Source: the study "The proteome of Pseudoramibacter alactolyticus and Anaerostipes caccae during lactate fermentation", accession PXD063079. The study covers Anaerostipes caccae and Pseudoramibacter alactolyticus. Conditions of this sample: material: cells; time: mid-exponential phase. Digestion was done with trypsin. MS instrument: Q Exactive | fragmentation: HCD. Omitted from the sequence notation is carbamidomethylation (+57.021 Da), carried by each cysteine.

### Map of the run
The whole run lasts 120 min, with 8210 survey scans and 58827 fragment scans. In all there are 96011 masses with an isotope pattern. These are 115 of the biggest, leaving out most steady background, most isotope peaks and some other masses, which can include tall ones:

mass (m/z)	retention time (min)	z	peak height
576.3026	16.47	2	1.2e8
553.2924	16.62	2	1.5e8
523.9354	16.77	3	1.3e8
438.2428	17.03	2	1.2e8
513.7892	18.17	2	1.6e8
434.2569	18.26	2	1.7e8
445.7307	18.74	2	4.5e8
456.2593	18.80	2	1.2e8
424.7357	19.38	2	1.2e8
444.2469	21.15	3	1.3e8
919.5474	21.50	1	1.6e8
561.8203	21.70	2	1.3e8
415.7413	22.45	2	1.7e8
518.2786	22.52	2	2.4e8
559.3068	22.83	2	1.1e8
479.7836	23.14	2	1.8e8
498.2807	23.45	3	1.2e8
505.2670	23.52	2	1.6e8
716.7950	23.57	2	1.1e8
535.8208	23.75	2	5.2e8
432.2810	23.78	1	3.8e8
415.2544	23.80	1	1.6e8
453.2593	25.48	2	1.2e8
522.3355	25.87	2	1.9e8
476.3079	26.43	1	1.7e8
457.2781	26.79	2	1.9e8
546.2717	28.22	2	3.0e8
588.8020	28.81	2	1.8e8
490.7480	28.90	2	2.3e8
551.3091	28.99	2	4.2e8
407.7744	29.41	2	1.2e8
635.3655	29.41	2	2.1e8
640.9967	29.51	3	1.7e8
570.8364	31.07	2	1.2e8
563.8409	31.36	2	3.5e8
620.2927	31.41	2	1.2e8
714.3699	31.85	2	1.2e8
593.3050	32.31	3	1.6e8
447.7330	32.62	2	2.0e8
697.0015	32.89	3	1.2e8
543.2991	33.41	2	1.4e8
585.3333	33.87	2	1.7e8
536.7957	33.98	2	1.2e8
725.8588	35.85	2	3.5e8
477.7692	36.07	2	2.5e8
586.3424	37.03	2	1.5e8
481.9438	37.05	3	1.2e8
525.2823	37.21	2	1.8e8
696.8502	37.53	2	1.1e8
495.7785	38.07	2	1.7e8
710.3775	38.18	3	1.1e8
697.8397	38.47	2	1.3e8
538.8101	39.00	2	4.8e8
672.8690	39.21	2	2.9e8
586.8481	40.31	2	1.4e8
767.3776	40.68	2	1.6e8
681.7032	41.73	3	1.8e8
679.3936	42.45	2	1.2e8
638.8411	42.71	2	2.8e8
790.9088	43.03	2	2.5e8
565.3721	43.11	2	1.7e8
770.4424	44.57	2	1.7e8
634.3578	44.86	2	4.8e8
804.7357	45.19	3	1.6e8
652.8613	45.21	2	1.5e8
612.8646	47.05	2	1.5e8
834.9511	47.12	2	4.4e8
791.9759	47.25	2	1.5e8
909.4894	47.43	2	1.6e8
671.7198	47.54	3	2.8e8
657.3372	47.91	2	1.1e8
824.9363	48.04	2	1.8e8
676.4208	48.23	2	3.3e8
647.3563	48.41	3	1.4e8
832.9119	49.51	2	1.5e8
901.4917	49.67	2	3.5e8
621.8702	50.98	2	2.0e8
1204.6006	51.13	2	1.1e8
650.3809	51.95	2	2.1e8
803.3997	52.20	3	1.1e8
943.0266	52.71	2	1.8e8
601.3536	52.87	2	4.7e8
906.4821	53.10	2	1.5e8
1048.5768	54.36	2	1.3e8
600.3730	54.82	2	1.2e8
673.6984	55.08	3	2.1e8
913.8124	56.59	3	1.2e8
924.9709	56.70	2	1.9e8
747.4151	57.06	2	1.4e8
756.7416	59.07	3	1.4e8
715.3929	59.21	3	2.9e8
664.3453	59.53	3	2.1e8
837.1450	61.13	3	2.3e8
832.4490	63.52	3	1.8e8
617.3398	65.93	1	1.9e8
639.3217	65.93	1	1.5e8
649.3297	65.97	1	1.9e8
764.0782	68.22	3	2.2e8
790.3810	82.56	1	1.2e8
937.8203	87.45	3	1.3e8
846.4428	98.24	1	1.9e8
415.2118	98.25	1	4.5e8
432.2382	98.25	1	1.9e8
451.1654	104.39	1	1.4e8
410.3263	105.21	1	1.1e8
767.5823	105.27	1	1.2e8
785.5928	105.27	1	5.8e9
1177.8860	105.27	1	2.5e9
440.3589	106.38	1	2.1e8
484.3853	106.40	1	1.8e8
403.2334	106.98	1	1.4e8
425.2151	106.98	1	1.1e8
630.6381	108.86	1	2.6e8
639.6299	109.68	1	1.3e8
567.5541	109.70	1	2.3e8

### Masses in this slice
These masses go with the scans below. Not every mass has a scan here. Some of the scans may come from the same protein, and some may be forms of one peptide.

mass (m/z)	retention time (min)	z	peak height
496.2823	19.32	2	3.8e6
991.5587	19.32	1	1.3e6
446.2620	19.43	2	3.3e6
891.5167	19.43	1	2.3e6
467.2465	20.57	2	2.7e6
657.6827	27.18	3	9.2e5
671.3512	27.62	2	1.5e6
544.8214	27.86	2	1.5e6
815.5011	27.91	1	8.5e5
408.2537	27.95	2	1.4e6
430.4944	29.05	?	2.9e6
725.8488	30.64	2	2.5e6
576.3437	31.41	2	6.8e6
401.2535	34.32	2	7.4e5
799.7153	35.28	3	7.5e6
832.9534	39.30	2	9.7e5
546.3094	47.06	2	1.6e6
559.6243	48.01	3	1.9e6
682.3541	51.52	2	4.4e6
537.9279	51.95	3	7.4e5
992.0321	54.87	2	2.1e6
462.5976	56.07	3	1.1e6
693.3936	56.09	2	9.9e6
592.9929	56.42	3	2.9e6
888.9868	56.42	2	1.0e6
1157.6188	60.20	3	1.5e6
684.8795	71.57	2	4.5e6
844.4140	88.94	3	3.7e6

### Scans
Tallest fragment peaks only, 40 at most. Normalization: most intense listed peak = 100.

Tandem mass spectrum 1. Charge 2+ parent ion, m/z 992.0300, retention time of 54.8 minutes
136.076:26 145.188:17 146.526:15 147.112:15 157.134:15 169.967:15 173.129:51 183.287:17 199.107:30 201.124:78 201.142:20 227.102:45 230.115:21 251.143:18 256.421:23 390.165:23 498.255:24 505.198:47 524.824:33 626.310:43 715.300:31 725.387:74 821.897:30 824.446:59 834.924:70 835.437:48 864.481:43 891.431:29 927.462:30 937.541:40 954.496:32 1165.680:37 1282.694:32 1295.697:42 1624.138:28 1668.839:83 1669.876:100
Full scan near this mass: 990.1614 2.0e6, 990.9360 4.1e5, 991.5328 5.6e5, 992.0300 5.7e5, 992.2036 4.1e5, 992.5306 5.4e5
Marked peaks: 147.112 [y1 +K], 498.255 [y4 +TYS], 626.310 [y5 +Q], 725.387 [y6 +V], 824.446 [y7 +V], 937.541 [y8 +L], 1668.839 [y14], 834.924 [y14^2], 201.124 [b2 +SL], 173.129 [a2], 199.107 [int. PE-28], 227.102 [int. PE], 230.115 [int. QT], 390.165 [int. PEY], 136.076 [immonium Y]
Peptide call: SLIPEYDNLLVVQTYSK selected as M+1
Probability correct: 99%

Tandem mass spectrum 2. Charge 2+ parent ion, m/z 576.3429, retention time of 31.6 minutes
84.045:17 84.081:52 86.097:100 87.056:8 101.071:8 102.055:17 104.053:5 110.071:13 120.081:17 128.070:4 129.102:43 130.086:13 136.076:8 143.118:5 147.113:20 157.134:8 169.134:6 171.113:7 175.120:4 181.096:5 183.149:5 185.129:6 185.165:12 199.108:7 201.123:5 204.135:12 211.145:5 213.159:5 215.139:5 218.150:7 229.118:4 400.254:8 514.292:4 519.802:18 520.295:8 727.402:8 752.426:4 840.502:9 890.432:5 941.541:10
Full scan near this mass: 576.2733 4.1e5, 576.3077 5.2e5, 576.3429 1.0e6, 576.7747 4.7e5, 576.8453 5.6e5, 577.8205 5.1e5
Marked peaks: 147.113 [y1 +K], 204.135 [y2 +G], 400.254 [y4 +PV], 514.292 [y5 +N], 727.402 [y7 +NV], 840.502 [y8 +I], 941.541 [y9 +T], 519.802 [y10^2 +P], 211.145 [b2 +IP], 752.426 [b7], 129.102 [y1-18], 130.086 [y1-17], 183.149 [a2], 171.113 [int. PT-28], 181.096 [int. PT-18], 199.108 [int. PT], 215.139 [int. TI], 84.081 [immonium K-17], 86.097 [immonium L/I], 87.056 [immonium N]
Peptide call: IPTINVNPVGK
Probability correct: 99%

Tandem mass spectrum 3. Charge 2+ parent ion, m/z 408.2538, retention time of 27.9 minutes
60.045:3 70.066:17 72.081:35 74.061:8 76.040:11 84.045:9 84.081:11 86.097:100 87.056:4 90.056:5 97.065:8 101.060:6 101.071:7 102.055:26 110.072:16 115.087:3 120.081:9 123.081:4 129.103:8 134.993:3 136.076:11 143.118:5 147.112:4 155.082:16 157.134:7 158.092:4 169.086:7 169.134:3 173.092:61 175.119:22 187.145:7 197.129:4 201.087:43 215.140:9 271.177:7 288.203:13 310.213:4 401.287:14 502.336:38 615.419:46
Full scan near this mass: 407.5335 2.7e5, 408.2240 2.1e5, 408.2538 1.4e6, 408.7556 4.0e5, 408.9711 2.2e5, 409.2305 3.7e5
Marked peaks: 175.119 [y1 +R], 288.203 [y2 +L], 401.287 [y3 +I], 502.336 [y4 +T], 615.419 [y5 +L], 201.087 [b2 +AE], 158.092 [y1-17], 271.177 [y2-17], 173.092 [a2], 187.145 [int. LT-28], 197.129 [int. LT-18], 215.140 [int. LT], 74.061 [immonium T], 84.045 [immonium E-18], 86.097 [immonium L/I], 102.055 [immonium E]
Peptide call: AELTILR
Probability correct: 99%

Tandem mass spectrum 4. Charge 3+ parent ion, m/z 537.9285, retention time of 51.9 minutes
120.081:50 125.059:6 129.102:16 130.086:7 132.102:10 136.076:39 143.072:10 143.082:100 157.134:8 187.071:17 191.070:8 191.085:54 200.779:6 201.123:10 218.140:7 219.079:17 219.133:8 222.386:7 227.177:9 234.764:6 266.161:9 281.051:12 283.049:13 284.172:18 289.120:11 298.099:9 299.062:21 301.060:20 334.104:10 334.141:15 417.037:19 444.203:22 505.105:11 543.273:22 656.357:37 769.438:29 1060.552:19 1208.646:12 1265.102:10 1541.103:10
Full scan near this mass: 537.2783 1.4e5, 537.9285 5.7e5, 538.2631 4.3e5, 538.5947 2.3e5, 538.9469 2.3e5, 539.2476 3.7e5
Marked peaks: 284.172 [y2 +HK], 444.203 [y3 +C], 543.273 [y4 +V], 656.357 [y5 +I], 769.438 [y6 +L], 1060.552 [y8 +YQ], 219.079 [b2 +SM], 334.104 [b3 +D], 129.102 [y1-18], 130.086 [y1-17], 266.161 [y2-18], 191.085 [a2], 187.071 [int. DA], 227.177 [int. LI], 298.099 [int. CH], 334.141 [int. DAF], 120.081 [immonium F], 136.076 [immonium Y]
Peptide call: SMDAFYQLIVCHK
Probability correct: 99%

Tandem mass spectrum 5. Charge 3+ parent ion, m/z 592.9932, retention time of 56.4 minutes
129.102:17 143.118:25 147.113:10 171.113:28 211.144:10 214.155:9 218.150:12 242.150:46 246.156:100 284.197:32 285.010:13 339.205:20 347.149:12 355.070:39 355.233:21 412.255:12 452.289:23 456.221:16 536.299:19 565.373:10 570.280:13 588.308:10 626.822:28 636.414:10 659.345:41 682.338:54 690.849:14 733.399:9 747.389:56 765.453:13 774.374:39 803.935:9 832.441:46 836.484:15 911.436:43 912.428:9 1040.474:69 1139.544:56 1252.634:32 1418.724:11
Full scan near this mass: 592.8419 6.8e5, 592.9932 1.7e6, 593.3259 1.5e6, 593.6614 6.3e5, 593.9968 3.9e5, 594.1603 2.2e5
Marked peaks: 246.156 [y2 +AR], 588.308 [y5 +LND], 659.345 [y6 +A], 774.374 [y7 +D], 911.436 [y8 +H], 456.221 [y8^2], 1040.474 [y9 +E], 1139.544 [y10 +V], 570.280 [y10^2], 1252.634 [y11 +L], 626.822 [y11^2], 690.849 [y12^2 +Q], 747.389 [y13^2 +L], 803.935 [y14^2 +I], 832.441 [y15^2 +G], 171.113 [b2 +IG], 284.197 [b3 +I], 682.338 [y12-17^2], 143.118 [a2], 214.155 [int. LQ-28], 242.150 [int. LQ], 355.233 [int. ILQ], 412.255 [int. GILQ]
Peptide call: IGILQLVEHDALNDAR
Probability correct: 99%

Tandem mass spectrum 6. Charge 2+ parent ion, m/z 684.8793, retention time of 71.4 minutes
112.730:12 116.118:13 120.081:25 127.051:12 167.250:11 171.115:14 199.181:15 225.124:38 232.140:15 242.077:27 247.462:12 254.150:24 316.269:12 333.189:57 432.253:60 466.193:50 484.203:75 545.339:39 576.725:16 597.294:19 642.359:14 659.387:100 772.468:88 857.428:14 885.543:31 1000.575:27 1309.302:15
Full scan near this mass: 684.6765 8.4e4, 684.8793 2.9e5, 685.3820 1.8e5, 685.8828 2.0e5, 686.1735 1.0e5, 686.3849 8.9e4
Marked peaks: 232.140 [y2 +GR], 333.189 [y3 +T], 432.253 [y4 +V], 545.339 [y5 +L], 659.387 [y6 +N], 772.468 [y7 +I], 885.543 [y8 +L], 1000.575 [y9 +D], 225.124 [b2 +(pyro)-QL], 484.203 [b5 +GSD], 597.294 [b6 +L], 642.359 [y6-17], 466.193 [b5-18], 254.150 [a3]
Peptide call: (pyro)-QLGSDLINLVTGR
Probability correct: 99%

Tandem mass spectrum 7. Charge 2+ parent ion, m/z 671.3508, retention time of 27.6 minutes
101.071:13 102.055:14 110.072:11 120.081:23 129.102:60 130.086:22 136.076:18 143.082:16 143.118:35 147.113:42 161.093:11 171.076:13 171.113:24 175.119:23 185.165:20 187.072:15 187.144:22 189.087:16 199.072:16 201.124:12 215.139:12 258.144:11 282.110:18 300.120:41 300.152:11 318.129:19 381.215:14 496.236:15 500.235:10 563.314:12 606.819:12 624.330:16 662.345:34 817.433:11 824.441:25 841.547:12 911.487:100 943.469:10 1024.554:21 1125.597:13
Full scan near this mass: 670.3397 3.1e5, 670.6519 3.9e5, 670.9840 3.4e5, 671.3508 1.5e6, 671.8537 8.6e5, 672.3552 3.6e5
Marked peaks: 147.113 [y1 +K], 381.215 [y3 +SF], 496.236 [y4 +D], 624.330 [y5 +K], 824.441 [y7 +SL], 911.487 [y8 +S], 1024.554 [y9 +I], 1125.597 [y10 +T], 563.314 [y10^2], 606.819 [y11^2 +S], 318.129 [b3 +EST], 129.102 [y1-18], 130.086 [y1-17], 199.072 [b2-18], 300.120 [b3-18], 500.235 [b5-18], 943.469 [b9-18], 102.055 [a1], 189.087 [a2], 662.345 [precursor-18^2], 187.144 [int. TI-28], 215.139 [int. TI], 120.081 [immonium F]
Peptide call: ESTISSLKDSFK
Probability correct: 99%

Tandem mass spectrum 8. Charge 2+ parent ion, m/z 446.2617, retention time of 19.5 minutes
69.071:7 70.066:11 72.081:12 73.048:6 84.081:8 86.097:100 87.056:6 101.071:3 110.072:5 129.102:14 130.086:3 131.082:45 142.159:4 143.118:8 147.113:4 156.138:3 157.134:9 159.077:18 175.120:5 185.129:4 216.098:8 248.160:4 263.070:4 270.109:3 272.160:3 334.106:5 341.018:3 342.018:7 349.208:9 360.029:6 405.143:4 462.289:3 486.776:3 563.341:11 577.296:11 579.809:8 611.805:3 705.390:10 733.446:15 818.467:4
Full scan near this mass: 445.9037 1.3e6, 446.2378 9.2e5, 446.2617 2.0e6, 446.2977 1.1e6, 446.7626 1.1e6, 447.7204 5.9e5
Marked peaks: 147.113 [y1 +K], 248.160 [y2 +T], 349.208 [y3 +T], 462.289 [y4 +L], 563.341 [y5 +T], 733.446 [y7 +GI], 159.077 [b2 +SA], 216.098 [b3 +G], 129.102 [y1-18], 130.086 [y1-17], 131.082 [a2], 272.160 [int. GIT], 84.081 [immonium K-17], 86.097 [immonium L/I]
Peptide call: SAGITLTTK
Probability correct: 99%

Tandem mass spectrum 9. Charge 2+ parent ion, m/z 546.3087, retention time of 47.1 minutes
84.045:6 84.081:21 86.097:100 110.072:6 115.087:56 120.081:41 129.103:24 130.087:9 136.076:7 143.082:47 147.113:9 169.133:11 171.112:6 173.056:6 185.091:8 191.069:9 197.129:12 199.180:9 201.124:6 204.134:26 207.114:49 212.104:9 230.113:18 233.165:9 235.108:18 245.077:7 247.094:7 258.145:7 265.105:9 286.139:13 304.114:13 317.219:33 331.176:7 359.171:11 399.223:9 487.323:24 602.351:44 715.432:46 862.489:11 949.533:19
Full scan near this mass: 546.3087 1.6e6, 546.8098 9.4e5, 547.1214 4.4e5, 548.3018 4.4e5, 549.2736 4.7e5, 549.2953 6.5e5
Marked peaks: 147.113 [y1 +K], 204.134 [y2 +G], 317.219 [y3 +L], 487.323 [y5 +GI], 602.351 [y6 +N(deam)], 715.432 [y7 +I], 949.533 [y9 +SF], 143.082 [b2 +AA], 230.113 [b3 +S], 129.103 [y1-18], 130.087 [y1-17], 212.104 [b3-18], 359.171 [b4-18], 115.087 [a2], 171.112 [int. GI], 173.056 [int. N(deam)G], 207.114 [int. SF-28], 235.108 [int. SF], 286.139 [int. IN(deam)G], 399.223 [int. IN(deam)GI], 84.081 [immonium K-17], 86.097 [immonium L/I], 120.081 [immonium F]
Peptide call: AASFIN(deam)GILGK
Probability correct: 99%

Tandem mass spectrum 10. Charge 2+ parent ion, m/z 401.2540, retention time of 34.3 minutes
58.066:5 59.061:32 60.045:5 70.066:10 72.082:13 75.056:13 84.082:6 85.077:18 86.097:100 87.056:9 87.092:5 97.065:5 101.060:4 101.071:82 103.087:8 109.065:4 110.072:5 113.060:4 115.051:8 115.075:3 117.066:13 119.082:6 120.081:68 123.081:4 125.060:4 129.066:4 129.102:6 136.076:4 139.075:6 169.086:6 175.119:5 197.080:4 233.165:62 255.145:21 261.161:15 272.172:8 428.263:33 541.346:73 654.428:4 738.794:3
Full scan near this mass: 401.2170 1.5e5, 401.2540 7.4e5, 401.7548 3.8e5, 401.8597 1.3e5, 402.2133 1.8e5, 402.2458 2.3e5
Marked peaks: 175.119 [y1 +R], 272.172 [y2 +P], 428.263 [y4 +GV], 541.346 [y5 +I], 654.428 [y6 +I], 261.161 [b2 +FI], 255.145 [y2-17], 233.165 [a2], 70.066 [immonium P], 72.082 [immonium V], 86.097 [immonium L/I], 120.081 [immonium F]
Peptide call: FIIGVPR
Probability correct: 98%

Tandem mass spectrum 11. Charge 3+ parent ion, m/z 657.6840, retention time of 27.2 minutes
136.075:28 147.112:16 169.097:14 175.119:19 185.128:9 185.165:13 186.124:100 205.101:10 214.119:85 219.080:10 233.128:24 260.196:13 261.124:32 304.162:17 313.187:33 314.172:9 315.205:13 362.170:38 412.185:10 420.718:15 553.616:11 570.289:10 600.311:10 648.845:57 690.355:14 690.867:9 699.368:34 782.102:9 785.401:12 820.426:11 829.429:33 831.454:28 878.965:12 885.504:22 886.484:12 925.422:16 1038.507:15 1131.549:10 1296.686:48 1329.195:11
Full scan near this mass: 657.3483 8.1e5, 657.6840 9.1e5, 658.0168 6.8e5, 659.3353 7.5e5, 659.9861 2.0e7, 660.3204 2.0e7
Marked peaks: 147.112 [y1 +K], 260.196 [y2 +I], 885.504 [y8], 600.311 [y11^2 +GEQ], 1296.686 [y12 +P], 648.845 [y12^2], 699.368 [y13^2 +T], 829.429 [y15^2 +PY], 878.965 [y16^2 +V], 214.119 [b2 +NV], 313.187 [b3 +V], 690.355 [y13-18^2], 690.867 [y13-17^2], 820.426 [y15-18^2], 186.124 [a2], 233.128 [int. PY-28], 261.124 [int. PY], 362.170 [int. PYT], 412.185 [int. PGEQ], 136.075 [immonium Y]
Peptide call: NVVPYTPGEQPKEDGVIK selected as M+1
Probability correct: 90%

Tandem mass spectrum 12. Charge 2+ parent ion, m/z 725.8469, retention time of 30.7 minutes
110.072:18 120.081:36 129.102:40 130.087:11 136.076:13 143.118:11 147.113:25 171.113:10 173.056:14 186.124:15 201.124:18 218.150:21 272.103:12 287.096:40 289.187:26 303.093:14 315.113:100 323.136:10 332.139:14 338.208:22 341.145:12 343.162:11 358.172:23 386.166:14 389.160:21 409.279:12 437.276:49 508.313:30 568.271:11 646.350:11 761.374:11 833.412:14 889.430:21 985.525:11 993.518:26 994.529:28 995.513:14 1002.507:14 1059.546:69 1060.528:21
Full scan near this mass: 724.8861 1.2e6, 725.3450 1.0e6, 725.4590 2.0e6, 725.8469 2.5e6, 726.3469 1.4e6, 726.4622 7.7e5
Marked peaks: 147.113 [y1 +K], 761.374 [b6], 889.430 [b7 +Q], 129.102 [y1-18], 130.087 [y1-17], 110.072 [immonium H], 136.076 [immonium Y]
Peptide call: KIEGWM(ox)QDYHK
Probability correct: 30%

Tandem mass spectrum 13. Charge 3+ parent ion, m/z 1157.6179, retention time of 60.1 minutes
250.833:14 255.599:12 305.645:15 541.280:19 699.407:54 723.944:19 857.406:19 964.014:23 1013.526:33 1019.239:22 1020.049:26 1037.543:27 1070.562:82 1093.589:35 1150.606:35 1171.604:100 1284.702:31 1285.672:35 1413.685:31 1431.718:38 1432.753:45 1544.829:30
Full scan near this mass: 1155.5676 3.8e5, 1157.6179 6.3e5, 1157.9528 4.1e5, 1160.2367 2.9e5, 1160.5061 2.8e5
Marked peaks: 699.407 [y6], 1013.526 [y10], 1070.562 [y11 +G], 1171.604 [y12 +T], 1284.702 [y13 +I], 1544.829 [y15 +LF], 1413.685 [b15], 1020.049 [b21^2], 1093.589 [b22^2 +F]
Peptide call: GSGGFGGPLTVKPEEGKDVLLFITGGGAEPDIVQK selected as M+1
Probability correct: 60%

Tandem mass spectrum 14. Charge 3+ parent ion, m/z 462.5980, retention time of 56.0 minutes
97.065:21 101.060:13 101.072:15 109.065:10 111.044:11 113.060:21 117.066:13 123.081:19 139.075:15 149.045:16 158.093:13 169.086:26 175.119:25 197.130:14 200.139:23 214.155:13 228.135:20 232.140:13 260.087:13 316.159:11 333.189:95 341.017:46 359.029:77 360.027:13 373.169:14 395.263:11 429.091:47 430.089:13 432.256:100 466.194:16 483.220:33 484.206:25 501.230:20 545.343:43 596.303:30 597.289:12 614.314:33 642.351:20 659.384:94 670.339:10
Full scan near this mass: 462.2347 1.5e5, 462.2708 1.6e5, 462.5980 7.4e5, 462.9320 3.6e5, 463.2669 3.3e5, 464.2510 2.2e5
Against scan 6, the neutral mass is about 17.03 Da heavier. Recurring here: that scan's y2, y3, y4, y5 and y6. Moved by the same mass: scan 6's b5 to 501.230, b6 to 614.314.
Marked peaks: 175.119 [y1 +R], 232.140 [y2 +G], 333.189 [y3 +T], 432.256 [y4 +V], 545.343 [y5 +L], 659.384 [y6 +N], 501.230 [b5], 614.314 [b6 +L], 158.093 [y1-17], 316.159 [y3-17], 642.351 [y6-17], 483.220 [b5-18], 484.206 [b5-17], 596.303 [b6-18], 597.289 [b6-17], 101.072 [a1], 214.155 [a2], 200.139 [int. IN-28], 228.135 [int. IN], 260.087 [int. GSD], 373.169 [int. LGSD]
Peptide call: QLGSDLINLVTGR
Probability correct: 99%

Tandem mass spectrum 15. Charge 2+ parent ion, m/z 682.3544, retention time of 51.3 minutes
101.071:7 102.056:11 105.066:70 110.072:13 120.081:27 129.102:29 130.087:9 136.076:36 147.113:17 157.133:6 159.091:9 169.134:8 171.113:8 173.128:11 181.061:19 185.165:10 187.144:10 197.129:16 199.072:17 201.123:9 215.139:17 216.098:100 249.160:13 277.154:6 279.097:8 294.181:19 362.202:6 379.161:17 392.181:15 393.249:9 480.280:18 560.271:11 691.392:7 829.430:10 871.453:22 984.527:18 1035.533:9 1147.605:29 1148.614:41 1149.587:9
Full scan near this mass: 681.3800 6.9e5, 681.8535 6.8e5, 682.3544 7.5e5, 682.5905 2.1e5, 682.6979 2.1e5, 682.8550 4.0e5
Marked peaks: 147.113 [y1 +K], 294.181 [y2 +F], 393.249 [y3 +V], 480.280 [y4 +S], 871.453 [y7 +DYL], 1147.605 [y9 +YI], 216.098 [b2 +SQ], 379.161 [b3 +Y], 129.102 [y1-18], 130.087 [y1-17], 277.154 [y2-17], 199.072 [b2-17], 173.128 [int. LS-28], 201.123 [int. LS], 279.097 [int. DY], 392.181 [int. YID], 101.071 [immonium Q], 120.081 [immonium F], 136.076 [immonium Y], 1148.614 [y9 13C]
Peptide call: SQYIDYLSVFK selected as M+1
Probability correct: 99%

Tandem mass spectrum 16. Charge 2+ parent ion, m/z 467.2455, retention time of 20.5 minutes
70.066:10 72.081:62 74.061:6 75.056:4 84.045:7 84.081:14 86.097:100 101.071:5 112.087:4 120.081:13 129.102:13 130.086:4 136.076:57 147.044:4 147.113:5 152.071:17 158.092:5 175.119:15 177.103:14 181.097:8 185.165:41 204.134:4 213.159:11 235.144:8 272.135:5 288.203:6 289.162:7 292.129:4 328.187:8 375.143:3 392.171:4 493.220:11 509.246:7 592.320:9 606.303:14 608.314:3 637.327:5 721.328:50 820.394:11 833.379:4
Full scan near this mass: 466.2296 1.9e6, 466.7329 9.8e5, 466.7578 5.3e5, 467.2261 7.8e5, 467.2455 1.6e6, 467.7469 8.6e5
Marked peaks: 175.119 [y1 +R], 392.171 [y3 +GC], 493.220 [y4 +T], 606.303 [y5 +L], 721.328 [y6 +D], 820.394 [y7 +V], 213.159 [b2 +IV], 328.187 [b3 +D], 158.092 [y1-17], 375.143 [y3-17], 185.165 [a2], 72.081 [immonium V], 74.061 [immonium T], 86.097 [immonium L/I], 112.087 [immonium R-17]
Peptide call: IVDLTGCR
Probability correct: 99%

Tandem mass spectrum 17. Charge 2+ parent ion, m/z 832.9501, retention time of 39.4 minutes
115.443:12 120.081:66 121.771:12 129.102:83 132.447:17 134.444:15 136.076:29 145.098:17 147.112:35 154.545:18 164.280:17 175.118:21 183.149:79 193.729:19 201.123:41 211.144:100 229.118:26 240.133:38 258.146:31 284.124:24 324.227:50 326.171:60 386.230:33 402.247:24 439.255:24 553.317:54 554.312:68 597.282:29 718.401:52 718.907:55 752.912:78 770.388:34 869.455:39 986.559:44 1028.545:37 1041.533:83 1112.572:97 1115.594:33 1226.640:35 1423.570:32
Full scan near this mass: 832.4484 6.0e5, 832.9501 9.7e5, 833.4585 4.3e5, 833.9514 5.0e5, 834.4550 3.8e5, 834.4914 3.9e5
Marked peaks: 147.112 [y1 +K], 554.312 [y5], 770.388 [y7 +TD], 869.455 [y8 +V], 1041.533 [y10 +TA], 1112.572 [y11 +A], 718.401 [y14^2 +PIL], 229.118 [b2 +DI], 326.171 [b3 +P], 439.255 [b4 +I], 129.102 [y1-18], 201.123 [a2], 324.227 [int. IPI], 718.907 [y14^2 13C]
Peptide call: DIPILATAVTDHQAAK selected as M+1
Probability correct: 90%

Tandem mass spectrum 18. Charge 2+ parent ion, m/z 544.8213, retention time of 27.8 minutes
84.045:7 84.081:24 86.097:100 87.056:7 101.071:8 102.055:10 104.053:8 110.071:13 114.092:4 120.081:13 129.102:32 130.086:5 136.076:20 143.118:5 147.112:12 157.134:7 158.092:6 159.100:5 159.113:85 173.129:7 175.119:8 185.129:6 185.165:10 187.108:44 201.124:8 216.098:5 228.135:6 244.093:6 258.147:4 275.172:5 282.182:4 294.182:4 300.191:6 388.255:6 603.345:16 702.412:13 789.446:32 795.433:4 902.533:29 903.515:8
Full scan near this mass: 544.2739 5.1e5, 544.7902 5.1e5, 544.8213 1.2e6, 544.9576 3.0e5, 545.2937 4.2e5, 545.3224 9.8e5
Marked peaks: 147.112 [y1 +K], 275.172 [y2 +Q], 388.255 [y3 +L], 603.345 [y5 +TN], 702.412 [y6 +V], 789.446 [y7 +S], 902.533 [y8 +L], 187.108 [b2 +SV], 300.191 [b3 +L], 129.102 [y1-18], 130.086 [y1-17], 258.147 [y2-17], 282.182 [b3-18], 159.113 [a2], 173.129 [int. LS-28], 201.124 [int. LS], 216.098 [int. TN], 228.135 [int. NL], 84.045 [immonium Q-17], 84.081 [immonium K-17], 86.097 [immonium L/I], 87.056 [immonium N], 101.071 [immonium Q]
Peptide call: SVLSVTNLQK
Probability correct: 99%

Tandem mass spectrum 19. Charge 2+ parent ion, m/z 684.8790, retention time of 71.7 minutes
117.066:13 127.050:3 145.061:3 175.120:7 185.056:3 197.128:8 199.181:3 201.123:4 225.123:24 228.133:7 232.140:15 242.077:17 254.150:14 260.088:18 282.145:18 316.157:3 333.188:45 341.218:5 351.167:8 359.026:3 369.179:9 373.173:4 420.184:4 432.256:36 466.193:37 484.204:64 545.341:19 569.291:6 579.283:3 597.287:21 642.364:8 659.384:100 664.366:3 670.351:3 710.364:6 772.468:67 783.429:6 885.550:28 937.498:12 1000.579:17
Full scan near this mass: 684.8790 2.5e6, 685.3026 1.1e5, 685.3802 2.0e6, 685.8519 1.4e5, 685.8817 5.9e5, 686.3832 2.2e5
The same precursor as scan 6 and at about the same time. Recurring here: that scan's y2, y3, y4, y5, y6, y7, y8 and y9.
Marked peaks: 175.120 [y1 +R], 232.140 [y2 +G], 333.188 [y3 +T], 432.256 [y4 +V], 545.341 [y5 +L], 659.384 [y6 +N], 772.468 [y7 +I], 885.550 [y8 +L], 1000.579 [y9 +D], 225.123 [b2 +(pyro)-QL], 282.145 [b3 +G], 369.179 [b4 +S], 484.204 [b5 +D], 597.287 [b6 +L], 937.498 [b9 +INL], 642.364 [y6-17], 351.167 [b4-18], 466.193 [b5-18], 579.283 [b6-18], 197.128 [a2], 254.150 [a3], 569.291 [a6], 117.066 [int. GS-28], 127.050 [int. GS-18], 145.061 [int. GS], 201.123 [int. VT], 228.133 [int. IN], 242.077 [int. GSD-18], 260.088 [int. GSD], 341.218 [int. LIN], 373.173 [int. LGSD]
Peptide call: (pyro)-QLGSDLINLVTGR
Probability correct: 99%

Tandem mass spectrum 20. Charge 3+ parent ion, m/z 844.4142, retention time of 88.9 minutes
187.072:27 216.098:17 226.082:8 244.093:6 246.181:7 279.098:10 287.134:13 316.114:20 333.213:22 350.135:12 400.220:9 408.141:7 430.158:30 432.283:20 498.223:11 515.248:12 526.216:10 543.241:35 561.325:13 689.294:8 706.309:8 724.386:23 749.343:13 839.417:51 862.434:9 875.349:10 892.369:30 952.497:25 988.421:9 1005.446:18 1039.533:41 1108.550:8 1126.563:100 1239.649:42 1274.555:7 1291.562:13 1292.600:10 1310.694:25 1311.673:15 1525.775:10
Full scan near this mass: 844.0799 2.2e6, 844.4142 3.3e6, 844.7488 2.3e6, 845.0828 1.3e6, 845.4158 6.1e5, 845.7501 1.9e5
Marked peaks: 246.181 [y2 +VK], 333.213 [y3 +S], 432.283 [y4 +V], 561.325 [y5 +E], 724.386 [y6 +Y], 839.417 [y7 +D], 952.497 [y8 +L], 1039.533 [y9 +S], 1126.563 [y10 +S], 1239.649 [y11 +L], 1310.694 [y12 +A], 1525.775 [y14 +SQ], 187.072 [b2 +DA], 316.114 [b3 +E], 430.158 [b4 +N], 543.241 [b5 +I], 706.309 [b6 +Y], 892.369 [b8 +DA], 1005.446 [b9 +L], 1108.550 [y10-18], 526.216 [b5-17], 875.349 [b8-17], 988.421 [b9-17], 1274.555 [b12-17], 515.248 [a5], 216.098 [int. SQ], 226.082 [int. EN-18], 244.093 [int. EN], 279.098 [int. YD], 287.134 [int. SQA], 350.135 [int. YDA], 400.220 [int. ALSQ], 408.141 [int. DYE]
Peptide call: DAENIYDALSQALSSLDYEVSVK selected as M+1
Probability correct: 99%

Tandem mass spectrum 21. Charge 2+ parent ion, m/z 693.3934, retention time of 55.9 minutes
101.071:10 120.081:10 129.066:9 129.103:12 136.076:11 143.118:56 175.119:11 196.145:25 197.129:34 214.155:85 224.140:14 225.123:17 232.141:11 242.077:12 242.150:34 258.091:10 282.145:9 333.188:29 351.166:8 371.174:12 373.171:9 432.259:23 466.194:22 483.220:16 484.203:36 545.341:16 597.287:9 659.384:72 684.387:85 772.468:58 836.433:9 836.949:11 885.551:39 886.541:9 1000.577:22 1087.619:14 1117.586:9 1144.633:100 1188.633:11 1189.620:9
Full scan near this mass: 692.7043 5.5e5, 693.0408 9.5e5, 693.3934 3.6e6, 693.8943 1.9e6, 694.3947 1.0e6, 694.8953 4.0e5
The same neutral mass as scan 14, in a different charge state and at about the same time. Shared peaks include scan 14's y1, y2, y3, y4, y5 and y6.
Marked peaks: 175.119 [y1 +R], 232.141 [y2 +G], 333.188 [y3 +T], 432.259 [y4 +V], 545.341 [y5 +L], 659.384 [y6 +N], 772.468 [y7 +I], 885.551 [y8 +L], 1000.577 [y9 +D], 1087.619 [y10 +S], 1144.633 [y11 +G], 242.150 [b2 +QL], 224.140 [b2-18], 225.123 [b2-17], 282.145 [b3-17], 483.220 [b5-18], 484.203 [b5-17], 597.287 [b6-17], 101.071 [a1], 214.155 [a2], 684.387 [precursor-18^2], 373.171 [int. LGSD]
Peptide call: QLGSDLINLVTGR
Probability correct: 99%

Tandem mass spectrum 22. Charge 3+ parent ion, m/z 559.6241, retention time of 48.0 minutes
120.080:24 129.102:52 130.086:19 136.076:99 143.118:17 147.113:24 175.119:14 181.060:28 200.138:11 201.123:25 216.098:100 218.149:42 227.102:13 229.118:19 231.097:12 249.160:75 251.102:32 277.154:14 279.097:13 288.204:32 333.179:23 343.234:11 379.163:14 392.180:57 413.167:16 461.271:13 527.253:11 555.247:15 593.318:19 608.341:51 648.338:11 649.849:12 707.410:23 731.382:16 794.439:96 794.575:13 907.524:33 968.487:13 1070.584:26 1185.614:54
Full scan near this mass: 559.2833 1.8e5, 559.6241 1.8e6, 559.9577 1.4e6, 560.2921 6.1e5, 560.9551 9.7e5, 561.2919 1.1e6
Marked peaks: 147.113 [y1 +K], 218.149 [y2 +A], 333.179 [y3 +D], 461.271 [y4 +K], 608.341 [y5 +F], 707.410 [y6 +V], 794.439 [y7 +S], 907.524 [y8 +L], 1070.584 [y9 +Y], 1185.614 [y10 +D], 593.318 [y10^2], 649.849 [y11^2 +I], 731.382 [y12^2 +Y], 216.098 [b2 +SQ], 379.163 [b3 +Y], 129.102 [y1-18], 130.086 [y1-17], 200.138 [y2-18], 201.123 [y2-17], 229.118 [int. ID], 249.160 [int. YI-28], 251.102 [int. DY-28], 277.154 [int. YI], 279.097 [int. DY], 392.180 [int. YID], 555.247 [int. YIDY], 120.080 [immonium F], 136.076 [immonium Y]
Peptide call: SQYIDYLSVFKDAK
Probability correct: 99%

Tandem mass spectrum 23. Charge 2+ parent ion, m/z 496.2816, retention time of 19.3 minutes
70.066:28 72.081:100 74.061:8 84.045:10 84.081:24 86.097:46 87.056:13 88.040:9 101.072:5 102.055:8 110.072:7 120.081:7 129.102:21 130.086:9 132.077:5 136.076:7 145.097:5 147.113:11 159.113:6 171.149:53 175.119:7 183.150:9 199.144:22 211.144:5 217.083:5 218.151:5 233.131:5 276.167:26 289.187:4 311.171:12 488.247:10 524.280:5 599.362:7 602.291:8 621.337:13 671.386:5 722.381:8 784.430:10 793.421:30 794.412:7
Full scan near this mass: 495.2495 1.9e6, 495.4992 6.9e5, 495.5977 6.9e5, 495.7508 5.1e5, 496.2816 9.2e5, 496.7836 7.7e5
Marked peaks: 147.113 [y1 +K], 218.151 [y2 +A], 289.187 [y3 +A], 621.337 [y6 +FNA], 311.171 [y6^2], 722.381 [y7 +T], 793.421 [y8 +A], 199.144 [b2 +VV], 129.102 [y1-18], 130.086 [y1-17], 171.149 [a2], 72.081 [immonium V], 74.061 [immonium T], 84.081 [immonium K-17], 87.056 [immonium N], 120.081 [immonium F]
Peptide call: VVATFNAAAK
Probability correct: 99%

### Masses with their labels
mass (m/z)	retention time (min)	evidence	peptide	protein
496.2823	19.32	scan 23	VVATFNAAAK	srlE
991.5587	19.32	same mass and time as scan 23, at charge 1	VVATFNAAAK	srlE
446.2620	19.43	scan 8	SAGITLTTK	DUF5105 domain-containing protein (B0MCW8)
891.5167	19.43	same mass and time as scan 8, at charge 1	SAGITLTTK	DUF5105 domain-containing protein (B0MCW8)
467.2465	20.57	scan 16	IVDLTGCR	srlE
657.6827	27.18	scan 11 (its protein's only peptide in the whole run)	NVVPYTPGEQPKEDGVIK selected as M+1	hisC (rests on one peptide)
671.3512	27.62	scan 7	ESTISSLKDSFK	DUF5105 domain-containing protein (B0MCW8)
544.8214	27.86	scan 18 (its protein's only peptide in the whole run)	SVLSVTNLQK	ABC transporter, ATP-binding protein (B0M9G4) (rests on one peptide)
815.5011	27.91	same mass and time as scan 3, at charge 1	AELTILR	nusB
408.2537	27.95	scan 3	AELTILR	nusB
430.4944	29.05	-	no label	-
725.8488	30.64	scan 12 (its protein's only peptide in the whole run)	KIEGWM(ox)QDYHK (only a guess)	mprF, if the peptide is right (rests on one peptide)
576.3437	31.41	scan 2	IPTINVNPVGK	srlE
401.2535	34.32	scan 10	FIIGVPR	srlE
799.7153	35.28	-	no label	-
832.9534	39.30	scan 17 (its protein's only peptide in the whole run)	DIPILATAVTDHQAAK selected as M+1	ABC transporter substrate binding protein (B0M9S3) (rests on one peptide)
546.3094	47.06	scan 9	AASFIN(deam)GILGK	nusB
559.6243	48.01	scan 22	SQYIDYLSVFKDAK	DUF5105 domain-containing protein (B0MCW8)
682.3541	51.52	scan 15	SQYIDYLSVFK selected as M+1	DUF5105 domain-containing protein (B0MCW8)
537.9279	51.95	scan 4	SMDAFYQLIVCHK	DUF5105 domain-containing protein (B0MCW8)
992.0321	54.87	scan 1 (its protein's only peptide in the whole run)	SLIPEYDNLLVVQTYSK selected as M+1	hisC (rests on one peptide)
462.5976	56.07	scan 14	QLGSDLINLVTGR	DUF5105 domain-containing protein (B0MCW8)
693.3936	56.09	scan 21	QLGSDLINLVTGR	DUF5105 domain-containing protein (B0MCW8)
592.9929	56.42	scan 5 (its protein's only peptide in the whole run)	IGILQLVEHDALNDAR	ABC transporter substrate binding protein (B0M9S3) (rests on one peptide)
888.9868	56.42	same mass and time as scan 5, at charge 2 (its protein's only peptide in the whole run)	IGILQLVEHDALNDAR	ABC transporter substrate binding protein (B0M9S3) (rests on one peptide)
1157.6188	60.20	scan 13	GSGGFGGPLTVKPEEGKDVLLFITGGGAEPDIVQK selected as M+1 (uncertain)	srlE, if the peptide is right
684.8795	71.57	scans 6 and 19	(pyro)-QLGSDLINLVTGR	DUF5105 domain-containing protein (B0MCW8)
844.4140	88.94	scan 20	DAENIYDALSQALSSLDYEVSVK selected as M+1	DUF5105 domain-containing protein (B0MCW8)

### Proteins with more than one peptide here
- Scans 1 and 11: 2 peptides of Histidinol-phosphate aminotransferase (hisC, B0M932, Anaerostipes caccae). These scans cover residues 17-34 and 198-214 of its 357 residues.
- Scans 2, 10, 16 and 23: 4 peptides of PTS system, glucitol/sorbitol-specific, IIBC component (srlE, B0M9P6, Anaerostipes caccae). These scans cover residues 47-54, 89-99, 176-185 and 318-324 of its 337 residues. Scan 13 may belong here too.
- Scans 3 and 9: 2 peptides of Transcription antitermination protein NusB (nusB, B0MDS2, Anaerostipes caccae). These scans cover residues 80-86 and 119-129 of its 131 residues.
- Scans 4, 6, 7, 8, 14, 15, 19, 20, 21 and 22: 7 peptides of DUF5105 domain-containing protein (ANACAC_01410, B0MCW8, Anaerostipes caccae). These scans cover residues 35-47, 70-113, 126-139 and 207-219 of its 219 residues.
- Scans 5 and 17: 2 peptides of ABC transporter substrate binding protein (ANACAC_00296, B0M9S3, Anaerostipes caccae). These scans cover residues 34-49 and 113-128 of its 148 residues.